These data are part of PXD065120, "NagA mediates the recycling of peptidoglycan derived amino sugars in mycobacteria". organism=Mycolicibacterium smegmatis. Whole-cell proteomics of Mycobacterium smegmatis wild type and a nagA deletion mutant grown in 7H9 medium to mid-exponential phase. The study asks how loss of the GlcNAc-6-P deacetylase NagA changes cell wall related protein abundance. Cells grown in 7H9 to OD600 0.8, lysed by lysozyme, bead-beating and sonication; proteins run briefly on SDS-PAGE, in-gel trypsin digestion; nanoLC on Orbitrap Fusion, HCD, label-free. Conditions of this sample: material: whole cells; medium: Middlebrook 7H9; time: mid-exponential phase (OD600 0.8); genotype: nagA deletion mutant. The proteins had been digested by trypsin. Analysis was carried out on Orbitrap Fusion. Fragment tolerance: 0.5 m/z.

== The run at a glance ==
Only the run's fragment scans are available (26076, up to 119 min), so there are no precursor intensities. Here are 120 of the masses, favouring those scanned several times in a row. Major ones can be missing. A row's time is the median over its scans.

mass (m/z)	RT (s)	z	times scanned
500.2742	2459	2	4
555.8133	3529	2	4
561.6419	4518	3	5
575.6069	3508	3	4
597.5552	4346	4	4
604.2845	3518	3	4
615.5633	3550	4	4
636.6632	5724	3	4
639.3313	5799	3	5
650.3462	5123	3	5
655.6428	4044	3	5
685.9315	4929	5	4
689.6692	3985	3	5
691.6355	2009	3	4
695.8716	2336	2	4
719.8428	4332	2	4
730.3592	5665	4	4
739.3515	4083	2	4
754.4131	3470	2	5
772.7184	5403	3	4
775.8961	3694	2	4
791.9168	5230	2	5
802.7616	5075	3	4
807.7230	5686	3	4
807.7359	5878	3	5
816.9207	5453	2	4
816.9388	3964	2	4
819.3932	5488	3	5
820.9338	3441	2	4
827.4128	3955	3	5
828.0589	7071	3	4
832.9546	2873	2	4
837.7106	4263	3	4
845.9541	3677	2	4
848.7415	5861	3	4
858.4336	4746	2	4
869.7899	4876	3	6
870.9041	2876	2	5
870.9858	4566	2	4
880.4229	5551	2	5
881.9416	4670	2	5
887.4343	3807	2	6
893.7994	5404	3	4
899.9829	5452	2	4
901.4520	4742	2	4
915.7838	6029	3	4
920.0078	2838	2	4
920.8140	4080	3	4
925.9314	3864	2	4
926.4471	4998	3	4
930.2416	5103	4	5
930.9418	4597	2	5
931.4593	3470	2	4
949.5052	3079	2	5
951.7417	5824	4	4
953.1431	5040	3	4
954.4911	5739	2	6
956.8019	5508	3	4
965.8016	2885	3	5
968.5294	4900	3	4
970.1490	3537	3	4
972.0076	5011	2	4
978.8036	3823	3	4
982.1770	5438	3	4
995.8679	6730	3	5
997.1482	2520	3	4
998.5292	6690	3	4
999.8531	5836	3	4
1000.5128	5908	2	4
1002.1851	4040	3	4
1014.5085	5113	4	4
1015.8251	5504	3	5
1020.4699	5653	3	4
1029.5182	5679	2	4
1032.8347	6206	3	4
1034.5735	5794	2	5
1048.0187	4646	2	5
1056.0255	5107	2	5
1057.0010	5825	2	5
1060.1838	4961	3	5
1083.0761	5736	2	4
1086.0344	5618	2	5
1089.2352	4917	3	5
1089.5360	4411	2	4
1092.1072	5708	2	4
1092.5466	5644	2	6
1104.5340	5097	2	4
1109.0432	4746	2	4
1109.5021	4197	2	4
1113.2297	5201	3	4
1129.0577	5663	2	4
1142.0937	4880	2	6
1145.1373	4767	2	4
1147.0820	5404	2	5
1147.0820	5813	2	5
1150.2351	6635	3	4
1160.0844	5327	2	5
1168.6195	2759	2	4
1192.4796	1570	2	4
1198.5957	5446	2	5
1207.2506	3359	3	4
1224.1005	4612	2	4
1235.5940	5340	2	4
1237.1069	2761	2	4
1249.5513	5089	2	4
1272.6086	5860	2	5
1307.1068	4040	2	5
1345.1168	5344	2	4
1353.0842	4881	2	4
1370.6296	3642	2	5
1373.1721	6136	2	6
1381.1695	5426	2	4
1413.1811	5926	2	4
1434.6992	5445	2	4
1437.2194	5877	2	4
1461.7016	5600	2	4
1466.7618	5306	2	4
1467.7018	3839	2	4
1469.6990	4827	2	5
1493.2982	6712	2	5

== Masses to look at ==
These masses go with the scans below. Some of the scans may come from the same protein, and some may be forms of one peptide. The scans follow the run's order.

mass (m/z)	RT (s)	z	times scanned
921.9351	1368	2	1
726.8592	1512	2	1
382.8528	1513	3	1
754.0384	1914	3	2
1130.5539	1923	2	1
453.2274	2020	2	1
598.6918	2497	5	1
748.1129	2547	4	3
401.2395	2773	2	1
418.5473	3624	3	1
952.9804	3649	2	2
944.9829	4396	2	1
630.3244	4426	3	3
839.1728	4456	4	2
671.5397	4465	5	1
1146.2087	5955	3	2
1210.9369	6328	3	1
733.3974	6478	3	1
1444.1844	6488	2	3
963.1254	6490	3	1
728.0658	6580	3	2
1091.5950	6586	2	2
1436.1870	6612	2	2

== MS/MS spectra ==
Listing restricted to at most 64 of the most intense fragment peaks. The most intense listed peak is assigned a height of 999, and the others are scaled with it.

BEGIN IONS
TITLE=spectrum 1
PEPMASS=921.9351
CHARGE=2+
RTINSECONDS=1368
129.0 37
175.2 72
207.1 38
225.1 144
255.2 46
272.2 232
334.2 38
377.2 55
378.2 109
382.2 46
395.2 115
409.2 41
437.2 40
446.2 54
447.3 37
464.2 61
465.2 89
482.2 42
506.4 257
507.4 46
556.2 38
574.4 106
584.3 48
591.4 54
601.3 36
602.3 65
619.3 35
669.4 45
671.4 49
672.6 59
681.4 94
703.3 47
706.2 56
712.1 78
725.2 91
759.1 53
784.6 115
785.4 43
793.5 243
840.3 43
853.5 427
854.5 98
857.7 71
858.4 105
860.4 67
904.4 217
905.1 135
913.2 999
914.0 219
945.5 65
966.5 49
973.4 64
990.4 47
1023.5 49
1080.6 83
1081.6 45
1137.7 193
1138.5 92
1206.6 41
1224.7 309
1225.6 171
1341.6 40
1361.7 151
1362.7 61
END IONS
Annotation: y1 = 175.2, y2 = 272.2, y3 = 409.2, y4 = 506.4, y5 = 669.4, y7 = 853.5, y8 = 966.5, y9 = 1023.5, y10 = 1080.6, y11 = 1137.7, y12 = 1224.7, y13 = 1361.7, y13^2 = 681.4, y14^2 = 725.2, y15^2 = 793.5, y16^2 = 858.4, b3 = 395.2, b4 = 482.2, b5 = 619.3, b10 = 990.4, y2-NH3 = 255.2, y12-H2O = 1206.6, y15-H2O^2 = 784.6, b3-H2O = 377.2, b3-NH3 = 378.2, b4-H2O = 464.2, b4-NH3 = 465.2, b5-H2O = 601.3, b5-NH3 = 602.3, b9-NH3 = 860.4, b10-NH3 = 973.4, a5 = 591.4, precursor-H2O^2 = 913.2, y4 isotope = 507.4, y7 isotope = 854.5, y10 isotope = 1081.6, y11 isotope = 1138.5, y12 isotope = 1225.6, y13 isotope = 1362.7
Best candidate: QEHSHSGGGLPSYPHPR (0.99)
Protein: Pyruvate dehydrogenase E1 component (aceE, A0R0B0)

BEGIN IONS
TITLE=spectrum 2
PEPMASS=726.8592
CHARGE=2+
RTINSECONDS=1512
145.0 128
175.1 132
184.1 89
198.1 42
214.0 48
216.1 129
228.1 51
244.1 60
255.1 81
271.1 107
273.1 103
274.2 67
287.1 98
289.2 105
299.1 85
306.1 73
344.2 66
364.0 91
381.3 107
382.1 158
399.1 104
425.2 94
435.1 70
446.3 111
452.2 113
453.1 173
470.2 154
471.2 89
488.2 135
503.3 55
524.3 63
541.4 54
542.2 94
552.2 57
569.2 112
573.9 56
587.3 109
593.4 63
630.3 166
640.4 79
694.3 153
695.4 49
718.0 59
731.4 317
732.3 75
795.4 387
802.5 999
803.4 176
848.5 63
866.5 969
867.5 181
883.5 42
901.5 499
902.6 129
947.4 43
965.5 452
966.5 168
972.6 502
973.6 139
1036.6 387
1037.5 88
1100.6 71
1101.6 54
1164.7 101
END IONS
Annotation: y1 = 175.1, y2 = 274.2, y4 = 446.3, y5 = 593.4, y6 = 694.3, y7 = 795.4, y8 = 866.5, y9 = 965.5, y10 = 1036.6, y11 = 1164.7, b2 = 145.0, b4 = 289.2, b6 = 488.2, b7 = 587.3, y8-H2O = 848.5, y9-H2O = 947.4, y11-H2O^2 = 573.9, b3-H2O = 184.1, b4-H2O = 271.1, b5-H2O = 399.1, b6-H2O = 470.2, b7-H2O = 569.2, b8-H2O = 640.4, a8 = 630.3, a9 = 731.4, precursor-H2O^2 = 718.0, y6 isotope = 695.4, y8 isotope = 867.5, y9 isotope = 966.5, y10 isotope = 1037.5
Best candidate: GSGSQAVATTM(+15.99)ATVR (0.99)
Protein: Pyruvate dehydrogenase E1 component (aceE, A0R0B0)

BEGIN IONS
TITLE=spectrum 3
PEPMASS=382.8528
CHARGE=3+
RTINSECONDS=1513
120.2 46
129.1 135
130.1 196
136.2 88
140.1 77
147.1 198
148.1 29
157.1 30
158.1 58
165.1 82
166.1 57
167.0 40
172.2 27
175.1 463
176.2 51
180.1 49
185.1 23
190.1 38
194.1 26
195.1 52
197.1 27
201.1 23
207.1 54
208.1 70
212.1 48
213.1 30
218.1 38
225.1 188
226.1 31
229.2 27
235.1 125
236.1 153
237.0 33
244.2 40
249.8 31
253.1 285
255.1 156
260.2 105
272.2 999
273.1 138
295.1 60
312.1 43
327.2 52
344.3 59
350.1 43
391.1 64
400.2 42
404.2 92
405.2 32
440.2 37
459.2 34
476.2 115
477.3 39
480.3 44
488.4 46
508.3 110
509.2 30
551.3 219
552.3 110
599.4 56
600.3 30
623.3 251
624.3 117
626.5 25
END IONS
Annotation: y1 = 175.1, y2 = 272.2, b2 = 253.1, b3 = 400.2, y2-NH3 = 255.1, b2-H2O = 235.1, a2 = 225.1, imm F = 120.2
Best candidate: DHFFGRDPR (0.98)
Protein: Pyruvate dehydrogenase E1 component (aceE, A0R0B0)

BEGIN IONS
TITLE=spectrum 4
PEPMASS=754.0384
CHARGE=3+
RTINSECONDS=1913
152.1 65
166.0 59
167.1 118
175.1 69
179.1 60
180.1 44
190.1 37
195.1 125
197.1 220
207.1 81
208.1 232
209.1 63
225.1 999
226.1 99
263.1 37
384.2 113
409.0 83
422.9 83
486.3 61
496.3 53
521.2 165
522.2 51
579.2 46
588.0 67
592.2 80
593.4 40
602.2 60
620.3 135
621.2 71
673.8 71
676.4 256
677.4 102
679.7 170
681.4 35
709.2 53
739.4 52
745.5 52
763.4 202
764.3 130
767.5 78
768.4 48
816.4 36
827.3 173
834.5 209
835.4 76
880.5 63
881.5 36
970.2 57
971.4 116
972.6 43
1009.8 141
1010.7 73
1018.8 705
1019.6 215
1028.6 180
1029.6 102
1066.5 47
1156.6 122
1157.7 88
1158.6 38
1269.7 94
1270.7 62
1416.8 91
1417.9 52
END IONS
Annotation: y1 = 175.1, y6 = 676.4, y7 = 763.4, y8 = 834.5, y9 = 971.4, y9^2 = 486.3, y10 = 1028.6, y11 = 1156.6, y12 = 1269.7, y13 = 1416.8, y13^2 = 709.2, y15^2 = 827.3, y19^2 = 970.2, y20^2 = 1018.8, y20^3 = 679.7, b2 = 225.1, b4^2 = 190.1, b9^2 = 422.9, b10^2 = 496.3, b2-H2O = 207.1, b2-NH3 = 208.1, a2 = 197.1, y6 isotope = 677.4, y7 isotope = 764.3, y8 isotope = 835.4, y9 isotope = 972.6, y10 isotope = 1029.6, y11 isotope = 1157.7, y12 isotope = 1270.7, y13 isotope = 1417.9
Best candidate: SHPGGGDHVFIQGHASPGIYAR (0.99)
Protein: Pyruvate dehydrogenase E1 component (aceE, A0R0B0)

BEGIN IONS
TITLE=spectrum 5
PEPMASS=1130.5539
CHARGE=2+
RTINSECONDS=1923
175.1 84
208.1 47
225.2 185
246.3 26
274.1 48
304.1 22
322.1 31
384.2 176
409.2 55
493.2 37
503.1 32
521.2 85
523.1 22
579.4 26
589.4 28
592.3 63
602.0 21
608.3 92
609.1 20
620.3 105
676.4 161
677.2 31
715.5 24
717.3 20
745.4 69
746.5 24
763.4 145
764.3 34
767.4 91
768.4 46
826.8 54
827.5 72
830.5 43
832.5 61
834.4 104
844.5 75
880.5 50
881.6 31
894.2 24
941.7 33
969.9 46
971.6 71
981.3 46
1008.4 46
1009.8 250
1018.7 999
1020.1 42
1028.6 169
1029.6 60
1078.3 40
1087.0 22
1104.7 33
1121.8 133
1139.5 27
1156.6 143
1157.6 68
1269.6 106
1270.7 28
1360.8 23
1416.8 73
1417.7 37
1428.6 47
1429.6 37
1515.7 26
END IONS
Same neutral mass as scan 4, at another charge and at about the same time. Shared peaks include that scan's y7, y8, y9, y10, y11, y12, y13 and y20^2.
Annotation: y1 = 175.1, y2 = 246.3, y3 = 409.2, y5 = 579.4, y6 = 676.4, y7 = 763.4, y8 = 834.4, y9 = 971.6, y10 = 1028.6, y11 = 1156.6, y12 = 1269.6, y13 = 1416.8, y18^2 = 941.7, y20^2 = 1018.7, b2 = 225.2, b3 = 322.1, b6 = 493.2, b7 = 608.3, b8 = 745.4, b9 = 844.5, b11 = 1104.7, y20-H2O^2 = 1009.8, b2-NH3 = 208.1, b3-H2O = 304.1, a8 = 717.3, precursor-H2O^2 = 1121.8, b7 isotope = 609.1, y6 isotope = 677.2, y7 isotope = 764.3, y10 isotope = 1029.6, y11 isotope = 1157.6, y12 isotope = 1270.7, y13 isotope = 1417.7
Best candidate: SHPGGGDHVFIQGHASPGIYAR (0.99)
Protein: Pyruvate dehydrogenase E1 component (aceE, A0R0B0)

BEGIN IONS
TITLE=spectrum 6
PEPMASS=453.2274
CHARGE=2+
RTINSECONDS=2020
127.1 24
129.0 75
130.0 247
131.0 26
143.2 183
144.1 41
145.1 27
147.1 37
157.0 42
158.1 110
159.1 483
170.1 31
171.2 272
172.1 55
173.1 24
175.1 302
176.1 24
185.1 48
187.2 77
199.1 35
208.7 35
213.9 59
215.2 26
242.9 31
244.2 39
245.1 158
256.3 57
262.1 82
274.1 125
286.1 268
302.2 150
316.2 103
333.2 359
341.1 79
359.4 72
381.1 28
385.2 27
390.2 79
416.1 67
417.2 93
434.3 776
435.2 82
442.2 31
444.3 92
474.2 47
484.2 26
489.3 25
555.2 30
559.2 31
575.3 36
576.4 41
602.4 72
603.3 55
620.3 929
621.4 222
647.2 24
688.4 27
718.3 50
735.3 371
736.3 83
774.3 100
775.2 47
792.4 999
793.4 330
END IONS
Annotation: y1 = 175.1, y2 = 262.1, y3 = 333.2, y4 = 434.3, y5 = 620.3, y6 = 735.3, y7 = 792.4, b2 = 171.2, b3 = 286.1, y1-NH3 = 158.1, y2-H2O = 244.2, y2-NH3 = 245.1, y3-NH3 = 316.2, y4-NH3 = 417.2, y6-NH3 = 718.3, y7-H2O = 774.3, b5-H2O = 555.2, a2 = 143.2, imm W = 159.1, y4 isotope = 435.2, y5 isotope = 621.4, y6 isotope = 736.3, y7-H2O isotope = 775.2, y7 isotope = 793.4
Best candidate: LGDWTASR (0.99)
Protein: DUF3052 domain-containing protein (MSMEI_4221, I7G4W9)

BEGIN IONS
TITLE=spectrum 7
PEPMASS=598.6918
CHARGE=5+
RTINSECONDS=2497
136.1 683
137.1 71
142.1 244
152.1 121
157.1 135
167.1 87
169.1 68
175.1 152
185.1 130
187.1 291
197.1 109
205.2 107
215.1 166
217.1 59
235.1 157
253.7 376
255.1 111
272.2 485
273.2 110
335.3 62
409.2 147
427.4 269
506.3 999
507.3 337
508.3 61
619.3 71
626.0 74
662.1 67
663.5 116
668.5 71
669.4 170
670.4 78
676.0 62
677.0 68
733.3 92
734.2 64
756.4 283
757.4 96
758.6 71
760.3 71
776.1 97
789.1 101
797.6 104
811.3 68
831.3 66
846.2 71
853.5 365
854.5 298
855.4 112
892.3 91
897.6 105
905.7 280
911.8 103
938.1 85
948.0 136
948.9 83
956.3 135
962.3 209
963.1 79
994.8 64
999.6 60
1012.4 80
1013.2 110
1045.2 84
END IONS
Against scan 1, the neutral mass is about 1146.57 Da heavier. Recurring here: that scan's y1, y2, y3, y4, y5 and y7.
Annotation: y1 = 175.1, y2 = 272.2, y3 = 409.2, y3^2 = 205.2, y4 = 506.3, y4^2 = 253.7, y5 = 669.4, y5^2 = 335.3, y6 = 756.4, y7 = 853.5, y7^2 = 427.4, y24^3 = 892.3, b2 = 215.1, b19^2 = 1012.4, y1-H2O = 157.1, y2-NH3 = 255.1, b2-H2O = 197.1, a2 = 187.1, imm Y = 136.1, y4 isotope = 507.3, y5 isotope = 670.4, y6 isotope = 757.4
Best candidate: LTTDQLDGFRQEHSHSGGGLPSYPHPR (0.90)
Protein: Pyruvate dehydrogenase E1 component (aceE, A0R0B0)

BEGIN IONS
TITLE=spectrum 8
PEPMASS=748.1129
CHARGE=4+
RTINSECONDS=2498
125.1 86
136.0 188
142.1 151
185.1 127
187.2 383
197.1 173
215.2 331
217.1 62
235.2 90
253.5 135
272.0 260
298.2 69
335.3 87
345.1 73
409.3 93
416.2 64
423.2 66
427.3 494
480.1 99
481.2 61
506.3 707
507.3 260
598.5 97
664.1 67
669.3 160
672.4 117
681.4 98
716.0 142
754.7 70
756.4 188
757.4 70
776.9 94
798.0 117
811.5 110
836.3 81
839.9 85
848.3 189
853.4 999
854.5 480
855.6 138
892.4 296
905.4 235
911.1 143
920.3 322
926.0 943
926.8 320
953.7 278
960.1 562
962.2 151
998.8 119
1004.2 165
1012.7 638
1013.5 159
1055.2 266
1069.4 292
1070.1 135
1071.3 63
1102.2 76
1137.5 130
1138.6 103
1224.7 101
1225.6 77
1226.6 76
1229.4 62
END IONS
Same neutral mass as scan 7, in a different charge state and at about the same time. Shared peaks include that scan's y3, y4, y5, y5^2, y6, y7, y7^2 and y24^3.
Annotation: y3 = 409.3, y4 = 506.3, y5 = 669.3, y5^2 = 335.3, y6 = 756.4, y7 = 853.4, y7^2 = 427.3, y11 = 1137.5, y12 = 1224.7, y13^2 = 681.4, y20^2 = 1102.2, y24^3 = 892.4, y25^3 = 926.0, b2 = 215.2, b19^2 = 1012.7, b20^2 = 1069.4, y7-NH3 = 836.3, b2-H2O = 197.1, b3-H2O = 298.2, a2 = 187.2, b6 or y13-H2O^2 = 672.4, y14-H2O^2 or y19^3 = 716.0, imm Y = 136.0, y4 isotope = 507.3, y6 isotope = 757.4, y7 isotope = 854.5, y11 isotope = 1138.6, y12 isotope = 1225.6
Best candidate: LTTDQLDGFRQEHSHSGGGLPSYPHPR (0.99)
Protein: Pyruvate dehydrogenase E1 component (aceE, A0R0B0)

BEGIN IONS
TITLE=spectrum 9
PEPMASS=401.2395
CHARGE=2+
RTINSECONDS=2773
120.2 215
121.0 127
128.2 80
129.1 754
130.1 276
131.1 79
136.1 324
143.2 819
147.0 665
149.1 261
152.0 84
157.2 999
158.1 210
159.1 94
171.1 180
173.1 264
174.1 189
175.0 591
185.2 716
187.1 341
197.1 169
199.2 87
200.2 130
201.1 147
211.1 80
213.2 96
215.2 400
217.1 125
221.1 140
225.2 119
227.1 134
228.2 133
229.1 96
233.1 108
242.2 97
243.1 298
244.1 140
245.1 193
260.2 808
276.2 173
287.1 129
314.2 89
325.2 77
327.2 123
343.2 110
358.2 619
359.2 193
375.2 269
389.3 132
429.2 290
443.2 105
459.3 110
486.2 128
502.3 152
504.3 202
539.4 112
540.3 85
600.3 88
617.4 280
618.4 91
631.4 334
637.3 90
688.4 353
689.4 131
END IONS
Annotation: y1 = 147.0, y2 = 260.2, y3 = 375.2, y4 = 504.3, y5 = 617.4, y6 = 688.4, b2 = 185.2, y1-H2O = 129.1, y2-H2O = 242.2, y4-H2O = 486.2, y5-NH3 = 600.3, a2 = 157.2, y5 isotope = 618.4, y6 isotope = 689.4
Best candidate: LALEDLK (0.99)
Protein: Pyruvate dehydrogenase E1 component (aceE, A0R0B0)

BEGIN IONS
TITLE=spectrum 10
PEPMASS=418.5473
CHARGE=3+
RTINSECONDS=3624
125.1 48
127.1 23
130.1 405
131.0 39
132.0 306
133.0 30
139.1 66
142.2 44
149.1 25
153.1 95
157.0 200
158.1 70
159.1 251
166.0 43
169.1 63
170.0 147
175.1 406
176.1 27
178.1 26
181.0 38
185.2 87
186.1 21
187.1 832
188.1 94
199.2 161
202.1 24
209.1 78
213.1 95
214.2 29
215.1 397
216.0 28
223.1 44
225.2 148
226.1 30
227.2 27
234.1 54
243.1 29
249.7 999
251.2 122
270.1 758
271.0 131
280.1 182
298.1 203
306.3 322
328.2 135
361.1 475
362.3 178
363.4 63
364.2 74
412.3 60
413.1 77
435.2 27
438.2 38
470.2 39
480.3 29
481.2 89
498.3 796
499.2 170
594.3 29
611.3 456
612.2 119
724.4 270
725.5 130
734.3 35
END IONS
Annotation: y1 = 175.1, y3 = 361.1, y4 = 498.3, y4^2 = 249.7, y5 = 611.3, y5^2 = 306.3, y6 = 724.4, y7^2 = 412.3, y1-H2O = 157.0, y4-H2O = 480.3, y4-NH3 = 481.2, b2-H2O = 298.1, imm W = 159.1, y4 isotope = 499.2, y5 isotope = 612.2, y6 isotope = 725.5
Best candidate: EWDVLLHADR (0.99)
Protein: Pyruvate dehydrogenase E1 component (aceE, A0R0B0)

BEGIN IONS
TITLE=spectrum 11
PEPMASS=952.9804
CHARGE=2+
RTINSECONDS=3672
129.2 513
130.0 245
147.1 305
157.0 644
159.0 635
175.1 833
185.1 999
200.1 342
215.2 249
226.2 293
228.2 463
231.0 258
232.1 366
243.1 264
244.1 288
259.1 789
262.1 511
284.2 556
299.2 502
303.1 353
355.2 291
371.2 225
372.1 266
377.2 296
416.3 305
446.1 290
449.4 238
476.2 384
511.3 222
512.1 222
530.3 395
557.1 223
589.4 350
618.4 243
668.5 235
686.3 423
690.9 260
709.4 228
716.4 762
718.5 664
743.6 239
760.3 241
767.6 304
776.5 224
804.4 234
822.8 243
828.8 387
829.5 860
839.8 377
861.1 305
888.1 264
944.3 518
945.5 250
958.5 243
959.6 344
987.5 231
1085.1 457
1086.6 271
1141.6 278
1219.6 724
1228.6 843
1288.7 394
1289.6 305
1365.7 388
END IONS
Annotation: y1 = 175.1, y2 = 303.1, y3 = 416.3, y4 = 530.3, y5 = 716.4, y6 = 829.5, y7 = 958.5, y8 = 1086.6, y10 = 1288.7, y11^2 = 718.5, y14^2 = 861.1, b2 = 185.1, b3 = 284.2, b4 = 355.2, y11-H2O^2 = 709.4, b7-H2O = 686.3, a2 or y1-H2O = 157.0, precursor-H2O^2 = 944.3, imm W = 159.0, y10 isotope = 1289.6
Best candidate: ALVADM(+15.99)SDQEIWNLKR (0.99)
Protein: Pyruvate dehydrogenase E1 component (aceE, A0R0B0)

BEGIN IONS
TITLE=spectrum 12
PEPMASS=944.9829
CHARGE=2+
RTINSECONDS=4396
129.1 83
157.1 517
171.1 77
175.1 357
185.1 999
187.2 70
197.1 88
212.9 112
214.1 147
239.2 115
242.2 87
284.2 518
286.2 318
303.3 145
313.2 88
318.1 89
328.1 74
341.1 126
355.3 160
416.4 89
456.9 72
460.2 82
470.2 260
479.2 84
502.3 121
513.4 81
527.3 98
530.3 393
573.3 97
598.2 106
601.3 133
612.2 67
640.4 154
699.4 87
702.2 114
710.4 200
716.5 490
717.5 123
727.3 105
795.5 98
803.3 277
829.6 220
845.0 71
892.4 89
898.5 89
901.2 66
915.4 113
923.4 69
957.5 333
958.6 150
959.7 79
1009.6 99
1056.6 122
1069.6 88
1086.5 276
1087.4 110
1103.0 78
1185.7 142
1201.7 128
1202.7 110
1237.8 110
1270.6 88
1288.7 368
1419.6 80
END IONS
Compared with scan 11, this peptide measures about 16.00 Da lighter. The peaks in common include that scan's y2, y3, y4, y5, y6, y7, y8 and y10. Moved by the same mass, divided by the ion's charge: scan 11's y11^2 to 710.4.
Annotation: y1 = 175.1, y2 = 303.3, y3 = 416.4, y4 = 530.3, y5 = 716.5, y6 = 829.6, y7 = 958.6, y8 = 1086.5, y9 = 1201.7, y10 = 1288.7, y11 = 1419.6, y11^2 = 710.4, b2 = 185.1, b3 = 284.2, b4 = 355.3, b5 = 470.2, b6 = 601.3, b8 = 803.3, y2-NH3 = 286.2, y4-NH3 = 513.4, y5-NH3 = 699.4, y8-NH3 = 1069.6, a2 = 157.1, a6 = 573.3, y5 isotope = 717.5, y7 isotope = 959.7, y8 isotope = 1087.4, y9 isotope = 1202.7
Best candidate: ALVADMSDQEIWNLKR (0.99)
Protein: Pyruvate dehydrogenase E1 component (aceE, A0R0B0)

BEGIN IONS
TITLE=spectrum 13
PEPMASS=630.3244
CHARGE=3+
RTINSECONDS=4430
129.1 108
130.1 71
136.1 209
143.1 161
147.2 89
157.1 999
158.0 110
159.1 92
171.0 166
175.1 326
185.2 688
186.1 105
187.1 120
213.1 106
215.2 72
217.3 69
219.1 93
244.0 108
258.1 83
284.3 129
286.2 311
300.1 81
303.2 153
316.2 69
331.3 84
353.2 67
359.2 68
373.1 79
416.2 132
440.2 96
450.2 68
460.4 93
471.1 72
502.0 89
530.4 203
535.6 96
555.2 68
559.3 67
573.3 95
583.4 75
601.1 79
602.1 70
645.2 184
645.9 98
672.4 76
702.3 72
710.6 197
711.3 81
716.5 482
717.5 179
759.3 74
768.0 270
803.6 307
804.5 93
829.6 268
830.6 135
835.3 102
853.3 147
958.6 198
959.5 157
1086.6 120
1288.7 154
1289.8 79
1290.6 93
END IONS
Same neutral mass as scan 12, in a different charge state. The peaks in common include scan 12's y3, y4, y5, y6, y7, y8, y10 and y11^2.
Annotation: y1 = 175.1, y2 = 303.2, y3 = 416.2, y4 = 530.4, y5 = 716.5, y6 = 829.6, y7 = 958.6, y8 = 1086.6, y10 = 1288.7, y10^2 = 645.2, y11^2 = 710.6, y12^2 = 768.0, y13^2 = 803.6, y14^2 = 853.3, b2 = 185.2, b3 = 284.3, y2-NH3 = 286.2, b6-H2O = 583.4, y1-H2O or a2 = 157.1, imm W = 159.1, y5 isotope = 717.5, y6 isotope = 830.6, y10 isotope = 1289.8
Best candidate: ALVADMSDQEIWNLKR (0.99)
Protein: Pyruvate dehydrogenase E1 component (aceE, A0R0B0)

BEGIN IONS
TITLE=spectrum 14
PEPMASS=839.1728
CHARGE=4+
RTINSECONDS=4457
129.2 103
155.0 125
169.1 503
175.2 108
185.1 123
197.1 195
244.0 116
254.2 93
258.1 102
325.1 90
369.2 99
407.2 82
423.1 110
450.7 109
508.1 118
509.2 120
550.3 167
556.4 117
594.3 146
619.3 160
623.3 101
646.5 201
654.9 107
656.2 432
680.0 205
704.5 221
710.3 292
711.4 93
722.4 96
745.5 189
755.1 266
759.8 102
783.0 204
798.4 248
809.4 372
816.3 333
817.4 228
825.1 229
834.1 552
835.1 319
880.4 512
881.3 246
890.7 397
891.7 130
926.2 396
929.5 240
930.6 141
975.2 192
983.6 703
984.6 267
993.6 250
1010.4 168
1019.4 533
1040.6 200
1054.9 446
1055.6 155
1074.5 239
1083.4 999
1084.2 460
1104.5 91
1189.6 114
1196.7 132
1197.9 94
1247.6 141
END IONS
Annotation: y1 = 175.2, y4 = 623.3, y5 = 710.3, y6 = 809.4, y7 = 880.4, y8 = 993.6, y10 = 1189.6, b3 = 407.2, b5 = 619.3, b12^2 = 654.9, b13^2 = 704.5, b15^2 = 798.4, b16^2 = 834.1, b17^2 = 890.7, b17^3 = 594.3, b18^2 = 926.2, b19^2 = 983.6, b19^3 = 656.2, b20^2 = 1019.4, b20^3 = 680.0, b21^2 = 1054.9, b22^2 = 1083.4, b16-H2O^2 = 825.1, y5 isotope = 711.4, y7 isotope = 881.3
Best candidate: LRHPDEPAGTPHVTSALADAAGPVIAVSDWM(+15.99)R (0.99)
Protein: Pyruvate dehydrogenase E1 component (aceE, A0R0B0)

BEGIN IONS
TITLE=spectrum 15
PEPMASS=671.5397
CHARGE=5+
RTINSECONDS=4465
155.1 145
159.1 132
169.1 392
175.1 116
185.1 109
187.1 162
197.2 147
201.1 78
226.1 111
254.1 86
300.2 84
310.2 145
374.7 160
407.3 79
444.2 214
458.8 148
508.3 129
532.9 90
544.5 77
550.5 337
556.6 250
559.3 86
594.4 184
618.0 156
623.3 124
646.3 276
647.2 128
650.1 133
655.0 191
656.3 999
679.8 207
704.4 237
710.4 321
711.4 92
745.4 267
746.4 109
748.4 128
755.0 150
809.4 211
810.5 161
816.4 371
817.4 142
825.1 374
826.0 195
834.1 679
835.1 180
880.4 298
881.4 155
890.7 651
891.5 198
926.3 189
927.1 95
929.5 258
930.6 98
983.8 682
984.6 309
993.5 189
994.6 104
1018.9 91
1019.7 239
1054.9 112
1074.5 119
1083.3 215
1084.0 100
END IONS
The same neutral mass as scan 14, at another charge and at about the same time. Shared peaks include that scan's b19^2, b19^3, y1, y4, y5, y6, y7 and y8.
Annotation: y1 = 175.1, y3 = 508.3, y4 = 623.3, y5 = 710.4, y6 = 809.4, y7 = 880.4, y8 = 993.5, b3 = 407.3, b5^2 = 310.2, b6 = 748.4, b6^2 = 374.7, b8^2 = 458.8, b12^2 = 655.0, b13^2 = 704.4, b16^2 = 834.1, b17^2 = 890.7, b18^2 = 926.3, b18^3 = 618.0, b19^2 = 983.8, b19^3 = 656.3, b16-H2O^2 = 825.1, b22^2 or y21-H2O^2 = 1083.3, imm W = 159.1, y5 isotope = 711.4, y7 isotope = 881.4, y8 isotope = 994.6
Best candidate: LRHPDEPAGTPHVTSALADAAGPVIAVSDWM(+15.99)R (0.99)
Protein: Pyruvate dehydrogenase E1 component (aceE, A0R0B0)

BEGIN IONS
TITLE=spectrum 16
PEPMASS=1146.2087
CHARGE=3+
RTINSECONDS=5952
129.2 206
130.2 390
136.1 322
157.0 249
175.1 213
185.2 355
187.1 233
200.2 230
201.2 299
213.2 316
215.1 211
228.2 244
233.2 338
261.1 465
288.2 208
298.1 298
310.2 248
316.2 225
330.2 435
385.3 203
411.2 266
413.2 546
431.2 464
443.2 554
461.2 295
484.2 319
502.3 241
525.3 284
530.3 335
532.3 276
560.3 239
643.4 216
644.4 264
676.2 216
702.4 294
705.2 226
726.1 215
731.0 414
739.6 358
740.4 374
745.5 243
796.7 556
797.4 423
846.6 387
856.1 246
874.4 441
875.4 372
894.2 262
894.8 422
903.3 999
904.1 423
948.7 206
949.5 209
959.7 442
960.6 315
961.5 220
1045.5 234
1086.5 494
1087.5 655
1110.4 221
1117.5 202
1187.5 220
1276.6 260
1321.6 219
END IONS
Annotation: y2 = 310.2, y3 = 411.2, y5 = 702.4, y7 = 874.4, y9 = 1086.5, y10 = 1187.5, b2 = 316.2, b3 = 431.2, b4 = 530.3, b5 = 643.4, b11^2 = 676.2, b14^2 = 796.7, b16^2 = 903.3, b17^2 = 959.7, y1-H2O = 129.2, b2-H2O = 298.1, b3-H2O = 413.2, b16-H2O^2 = 894.2, a2 = 288.2, a4 = 502.3, imm Y = 136.1
Best candidate: EWDVLLHADRDGALVNLMNSTPDGDYQTYK (0.99)
Protein: Pyruvate dehydrogenase E1 component (aceE, A0R0B0)

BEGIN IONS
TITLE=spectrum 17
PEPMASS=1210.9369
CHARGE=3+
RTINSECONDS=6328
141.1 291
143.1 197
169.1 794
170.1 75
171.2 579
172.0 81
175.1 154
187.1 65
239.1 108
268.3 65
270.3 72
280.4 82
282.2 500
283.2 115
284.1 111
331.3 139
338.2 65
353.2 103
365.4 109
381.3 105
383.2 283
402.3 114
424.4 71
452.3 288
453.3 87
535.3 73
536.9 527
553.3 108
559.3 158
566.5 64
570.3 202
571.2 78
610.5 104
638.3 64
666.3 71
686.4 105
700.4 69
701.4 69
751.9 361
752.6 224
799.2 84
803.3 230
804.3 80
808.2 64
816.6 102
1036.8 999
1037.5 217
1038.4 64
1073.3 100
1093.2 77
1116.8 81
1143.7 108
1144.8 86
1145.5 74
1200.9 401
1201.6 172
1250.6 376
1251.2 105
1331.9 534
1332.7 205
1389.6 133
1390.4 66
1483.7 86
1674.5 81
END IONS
Annotation: y1 = 175.1, y2 = 331.3, y4 = 559.3, y4^2 = 280.4, y6 = 803.3, y6^2 = 402.3, y9^2 = 536.9, y10^2 = 610.5, y12^2 = 751.9, y13^2 = 816.6, y17^2 = 1036.8, y18^2 = 1093.2, y19^2 = 1143.7, y20^2 = 1200.9, y21^2 = 1250.6, y22^2 = 1331.9, y23^2 = 1389.6, y25^2 = 1483.7, y29^2 = 1674.5, y29^3 = 1116.8, b2 = 171.2, b4 = 381.3, b5 = 452.3, b7 = 666.3, y10-H2O = 1201.6, a2 = 143.1, a4 = 353.2, a5 = 424.4, b5 isotope = 453.3, y6 isotope = 804.3
Best candidate: VAIPALTSTDYVNTIPTELEPWFPGDEDVERR (0.99)
Protein: Pyruvate dehydrogenase E1 component (aceE, A0R0B0)

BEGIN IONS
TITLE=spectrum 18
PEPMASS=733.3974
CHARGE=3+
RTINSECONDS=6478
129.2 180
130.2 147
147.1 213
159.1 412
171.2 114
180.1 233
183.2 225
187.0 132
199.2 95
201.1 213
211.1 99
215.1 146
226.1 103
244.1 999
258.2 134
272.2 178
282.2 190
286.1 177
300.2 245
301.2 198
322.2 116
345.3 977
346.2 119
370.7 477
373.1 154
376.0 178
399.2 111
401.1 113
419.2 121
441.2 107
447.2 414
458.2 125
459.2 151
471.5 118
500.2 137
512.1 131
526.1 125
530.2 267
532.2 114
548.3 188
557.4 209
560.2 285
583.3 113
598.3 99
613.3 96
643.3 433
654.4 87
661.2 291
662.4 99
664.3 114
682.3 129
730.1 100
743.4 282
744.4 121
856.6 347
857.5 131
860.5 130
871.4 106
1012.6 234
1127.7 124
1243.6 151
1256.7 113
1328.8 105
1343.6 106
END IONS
Annotation: y1 = 147.1, y2 = 244.1, y3 = 345.3, y4 = 458.2, y5 = 557.4, y6 = 743.4, y7 = 856.6, y9 = 1012.6, y10 = 1127.7, y11 = 1256.7, y12^2 = 664.3, b3 = 376.0, b4 = 447.2, b5 = 560.2, b6 = 661.2, b8 = 871.4, b12 = 1243.6, y2-H2O = 226.1, y4-NH3 = 441.2, b6-H2O = 643.3, b12-H2O^2 = 613.3, a4 = 419.2, imm W = 159.1, b6 isotope = 662.4, y6 isotope = 744.4, y7 isotope = 857.5
Best candidate: LM(+15.99)DAITPLAEDGVIWVLTPK (0.99)
Protein: DUF3052 domain-containing protein (MSMEI_4221, I7G4W9)

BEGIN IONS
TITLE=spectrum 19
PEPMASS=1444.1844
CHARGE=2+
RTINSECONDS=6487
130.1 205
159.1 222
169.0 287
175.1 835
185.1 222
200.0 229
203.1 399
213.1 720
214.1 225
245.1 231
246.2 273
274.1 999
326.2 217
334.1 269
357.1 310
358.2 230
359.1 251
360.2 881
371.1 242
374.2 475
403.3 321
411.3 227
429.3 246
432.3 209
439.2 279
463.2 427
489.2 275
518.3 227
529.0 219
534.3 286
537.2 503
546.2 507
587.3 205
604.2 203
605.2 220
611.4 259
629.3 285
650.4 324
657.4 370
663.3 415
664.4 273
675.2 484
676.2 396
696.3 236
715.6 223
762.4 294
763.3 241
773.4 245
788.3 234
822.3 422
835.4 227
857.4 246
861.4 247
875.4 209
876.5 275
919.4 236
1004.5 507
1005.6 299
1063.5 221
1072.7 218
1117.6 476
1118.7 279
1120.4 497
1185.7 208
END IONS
Annotation: y1 = 175.1, y2 = 246.2, y3 = 374.2, y4 = 537.2, y5 = 650.4, y7 = 835.4, y9 = 1063.5, y10 = 1120.4, b2 = 245.1, b5 = 604.2, b7 = 919.4, y3-NH3 = 357.1, b4-H2O = 439.2, a6 = 762.4, imm W = 159.1
Best candidate: LMPDFWEFPTVSM(+15.99)GLGPMNAIYQAR (0.99)
Protein: Pyruvate dehydrogenase E1 component (aceE, A0R0B0)

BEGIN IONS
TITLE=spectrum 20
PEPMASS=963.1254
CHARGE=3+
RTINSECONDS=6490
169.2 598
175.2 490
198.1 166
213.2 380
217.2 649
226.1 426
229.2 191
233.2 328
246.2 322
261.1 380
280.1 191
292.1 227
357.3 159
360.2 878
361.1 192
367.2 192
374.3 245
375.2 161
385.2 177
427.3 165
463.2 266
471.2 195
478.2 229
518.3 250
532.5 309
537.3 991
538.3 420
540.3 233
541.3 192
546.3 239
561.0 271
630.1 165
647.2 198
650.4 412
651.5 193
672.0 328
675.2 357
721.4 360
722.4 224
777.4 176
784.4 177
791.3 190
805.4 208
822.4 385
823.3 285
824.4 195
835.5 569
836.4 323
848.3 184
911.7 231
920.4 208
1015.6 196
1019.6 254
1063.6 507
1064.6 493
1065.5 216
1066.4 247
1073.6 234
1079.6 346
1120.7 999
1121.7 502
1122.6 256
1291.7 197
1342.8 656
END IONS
The same neutral mass as scan 19, at another charge and at about the same time. A modification may sit on another residue here, which would move the fragments between the two sites. The peaks in common include scan 19's y1, y2, y3, y4, y5, y7, y9 and y10.
Annotation: y1 = 175.2, y2 = 246.2, y3 = 374.3, y4 = 537.3, y5 = 650.4, y6 = 721.4, y7 = 835.5, y9 = 1063.6, y9^2 = 532.5, y10 = 1120.7, y10^2 = 561.0, b2 = 261.1, y2-NH3 = 229.2, a2 = 233.2, y4 isotope = 538.3, y5 isotope = 651.5, y7 isotope = 836.4, y10 isotope = 1121.7
Best candidate: LM(+15.99)PDFWEFPTVSMGLGPMNAIYQAR (0.55) or LMPDFWEFPTVSM(+15.99)GLGPMNAIYQAR (0.30)
Protein: Pyruvate dehydrogenase E1 component (aceE, A0R0B0)

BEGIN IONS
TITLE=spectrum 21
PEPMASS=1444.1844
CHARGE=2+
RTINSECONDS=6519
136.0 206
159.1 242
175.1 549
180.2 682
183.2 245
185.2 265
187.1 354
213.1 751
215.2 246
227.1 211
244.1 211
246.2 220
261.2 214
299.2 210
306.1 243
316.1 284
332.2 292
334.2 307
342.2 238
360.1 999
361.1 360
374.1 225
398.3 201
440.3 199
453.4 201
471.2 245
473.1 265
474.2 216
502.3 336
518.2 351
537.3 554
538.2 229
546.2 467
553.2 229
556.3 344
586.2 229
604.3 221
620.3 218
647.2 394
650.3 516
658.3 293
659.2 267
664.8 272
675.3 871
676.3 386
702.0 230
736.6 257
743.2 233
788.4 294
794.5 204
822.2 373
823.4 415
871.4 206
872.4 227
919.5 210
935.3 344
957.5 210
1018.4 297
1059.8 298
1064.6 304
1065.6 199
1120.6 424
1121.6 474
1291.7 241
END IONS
Same precursor as scan 19. A modification may sit on another residue here, which would move the fragments between the two sites. Shared peaks include scan 19's y1, y2, y3, y4, y5 and y10.
Annotation: y1 = 175.1, y2 = 246.2, y3 = 374.1, y4 = 537.3, y5 = 650.3, y10 = 1120.6, b2 = 261.2, b4 = 473.1, b5 = 620.3, b7 = 935.3, b6-H2O = 788.4, imm Y = 136.0, imm W = 159.1, y4 isotope = 538.2
Best candidate: LM(+15.99)PDFWEFPTVSMGLGPMNAIYQAR (0.85) or LMPDFWEFPTVSM(+15.99)GLGPMNAIYQAR (0.05)
Protein: Pyruvate dehydrogenase E1 component (aceE, A0R0B0)

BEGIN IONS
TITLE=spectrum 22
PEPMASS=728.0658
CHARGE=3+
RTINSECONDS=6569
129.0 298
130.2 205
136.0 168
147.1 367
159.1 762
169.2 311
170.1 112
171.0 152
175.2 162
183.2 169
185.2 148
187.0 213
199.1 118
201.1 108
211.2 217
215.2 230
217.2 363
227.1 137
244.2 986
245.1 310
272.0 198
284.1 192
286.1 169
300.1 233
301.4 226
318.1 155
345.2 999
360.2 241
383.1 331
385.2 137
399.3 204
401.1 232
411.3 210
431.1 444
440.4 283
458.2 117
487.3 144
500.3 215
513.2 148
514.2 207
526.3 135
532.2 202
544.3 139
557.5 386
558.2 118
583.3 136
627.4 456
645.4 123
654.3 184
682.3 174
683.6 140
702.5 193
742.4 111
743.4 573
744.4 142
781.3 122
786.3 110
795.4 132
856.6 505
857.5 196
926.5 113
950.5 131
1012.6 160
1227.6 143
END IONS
Against scan 18, the neutral mass is about 15.99 Da lighter. Shared peaks include that scan's y1, y2, y3, y4, y5, y6, y7 and y9. Shifted by that mass: scan 18's b3 to 360.2, b4 to 431.1, b5 to 544.3, b6 to 645.4, b12 to 1227.6.
Annotation: y1 = 147.1, y2 = 244.2, y3 = 345.2, y4 = 458.2, y5 = 557.5, y6 = 743.4, y7 = 856.6, y9 = 1012.6, b3 = 360.2, b4 = 431.1, b5 = 544.3, b6 = 645.4, b7 = 742.4, b9 = 926.5, b12 = 1227.6, b5-H2O = 526.3, b6-H2O = 627.4, a2 = 217.2, b2-H2O or y2-NH3 = 227.1, imm W = 159.1, y6 isotope = 744.4, y7 isotope = 857.5
Best candidate: LMDAITPLAEDGVIWVLTPK (0.99)
Protein: DUF3052 domain-containing protein (MSMEI_4221, I7G4W9)

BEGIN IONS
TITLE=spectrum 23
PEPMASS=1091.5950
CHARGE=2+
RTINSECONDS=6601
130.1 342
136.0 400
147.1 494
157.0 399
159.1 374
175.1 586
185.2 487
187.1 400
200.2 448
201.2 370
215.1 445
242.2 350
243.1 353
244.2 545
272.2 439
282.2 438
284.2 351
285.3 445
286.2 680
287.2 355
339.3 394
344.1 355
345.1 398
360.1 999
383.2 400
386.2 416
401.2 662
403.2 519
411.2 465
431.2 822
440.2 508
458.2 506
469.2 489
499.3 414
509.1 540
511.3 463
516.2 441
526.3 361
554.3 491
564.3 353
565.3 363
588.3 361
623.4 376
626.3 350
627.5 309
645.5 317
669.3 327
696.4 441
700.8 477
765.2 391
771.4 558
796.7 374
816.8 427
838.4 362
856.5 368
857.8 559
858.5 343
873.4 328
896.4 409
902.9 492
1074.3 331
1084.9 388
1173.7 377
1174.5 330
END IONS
Same neutral mass as scan 22, at another charge. Recurring here: that scan's b3, b4, y1, y2, y3, y4 and y7.
Annotation: y1 = 147.1, y2 = 244.2, y3 = 345.1, y4 = 458.2, y7 = 856.5, y10^2 = 564.3, b3 = 360.1, b4 = 431.2, b5-H2O = 526.3, imm W = 159.1
Best candidate: LMDAITPLAEDGVIWVLTPK (0.90)
Protein: DUF3052 domain-containing protein (MSMEI_4221, I7G4W9)

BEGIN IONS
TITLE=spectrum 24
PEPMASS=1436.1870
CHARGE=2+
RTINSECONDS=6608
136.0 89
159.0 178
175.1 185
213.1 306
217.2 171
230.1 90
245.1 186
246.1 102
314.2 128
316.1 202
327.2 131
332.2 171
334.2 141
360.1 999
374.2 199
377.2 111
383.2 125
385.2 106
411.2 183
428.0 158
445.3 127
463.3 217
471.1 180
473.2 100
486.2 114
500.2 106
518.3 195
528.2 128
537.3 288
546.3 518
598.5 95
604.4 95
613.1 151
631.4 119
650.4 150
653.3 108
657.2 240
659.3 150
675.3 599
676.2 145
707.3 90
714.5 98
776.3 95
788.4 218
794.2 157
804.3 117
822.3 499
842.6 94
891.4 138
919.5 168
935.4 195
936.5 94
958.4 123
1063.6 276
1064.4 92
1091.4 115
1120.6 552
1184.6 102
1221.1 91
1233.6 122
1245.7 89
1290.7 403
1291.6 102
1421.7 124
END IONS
Compared with scan 19, the neutral mass is about 15.99 Da lighter. Recurring here: scan 19's b5, b7, y1, y3, y4, y5, y9 and y10.
Annotation: y1 = 175.1, y3 = 374.2, y4 = 537.3, y5 = 650.4, y9 = 1063.6, y10 = 1120.6, y11 = 1233.6, y12 = 1290.7, y13 = 1421.7, b2 = 245.1, b5 = 604.4, b7 = 919.5, a2 = 217.2, a3 = 314.2, a7 = 891.4, imm Y = 136.0, imm W = 159.0, y9 isotope = 1064.4, y12 isotope = 1291.6
Best candidate: LMPDFWEFPTVSMGLGPMNAIYQAR (0.98)
Protein: Pyruvate dehydrogenase E1 component (aceE, A0R0B0)

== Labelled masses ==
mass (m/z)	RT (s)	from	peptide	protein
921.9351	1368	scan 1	QEHSHSGGGLPSYPHPR	aceE
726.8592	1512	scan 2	GSGSQAVATTM(+15.99)ATVR	aceE
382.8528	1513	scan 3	DHFFGRDPR	aceE
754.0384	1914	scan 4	SHPGGGDHVFIQGHASPGIYAR	aceE
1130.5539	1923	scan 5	SHPGGGDHVFIQGHASPGIYAR	aceE
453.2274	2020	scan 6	LGDWTASR	DUF3052 domain-containing protein (I7G4W9)
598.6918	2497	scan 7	LTTDQLDGFRQEHSHSGGGLPSYPHPR	aceE
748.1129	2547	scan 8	LTTDQLDGFRQEHSHSGGGLPSYPHPR	aceE
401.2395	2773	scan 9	LALEDLK	aceE
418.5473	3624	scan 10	EWDVLLHADR	aceE
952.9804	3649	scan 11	ALVADM(+15.99)SDQEIWNLKR	aceE
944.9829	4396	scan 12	ALVADMSDQEIWNLKR	aceE
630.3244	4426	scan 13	ALVADMSDQEIWNLKR	aceE
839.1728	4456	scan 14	LRHPDEPAGTPHVTSALADAAGPVIAVSDWM(+15.99)R	aceE
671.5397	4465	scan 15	LRHPDEPAGTPHVTSALADAAGPVIAVSDWM(+15.99)R	aceE
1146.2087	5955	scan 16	EWDVLLHADRDGALVNLMNSTPDGDYQTYK	aceE
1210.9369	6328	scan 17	VAIPALTSTDYVNTIPTELEPWFPGDEDVERR	aceE
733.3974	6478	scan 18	LM(+15.99)DAITPLAEDGVIWVLTPK	DUF3052 domain-containing protein (I7G4W9)
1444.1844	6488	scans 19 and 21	LMPDFWEFPTVSM(+15.99)GLGPMNAIYQAR	aceE
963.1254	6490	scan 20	LM(+15.99)PDFWEFPTVSMGLGPMNAIYQAR (site uncertain)	aceE
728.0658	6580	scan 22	LMDAITPLAEDGVIWVLTPK	DUF3052 domain-containing protein (I7G4W9)
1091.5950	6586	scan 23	LMDAITPLAEDGVIWVLTPK	DUF3052 domain-containing protein (I7G4W9)
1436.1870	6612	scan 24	LMPDFWEFPTVSMGLGPMNAIYQAR	aceE

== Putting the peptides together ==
- Scans 1, 2, 3, 4, 5, 7, 8, 9, 10, 11, 12, 13, 14, 15, 16, 17, 19, 20, 21 and 24: 12 peptides of Pyruvate dehydrogenase E1 component (aceE, A0R0B0). These scans cover residues 77-108, 157-178, 185-236, 327-356, 365-373, 376-391, 442-448, 520-534 and 812-843 of its 929 residues.
- Scans 6, 18, 22 and 23: 2 peptides of DUF3052 domain-containing protein (MSMEI_4221, I7G4W9). These scans cover residues 77-96 and 125-132 of its 145 residues.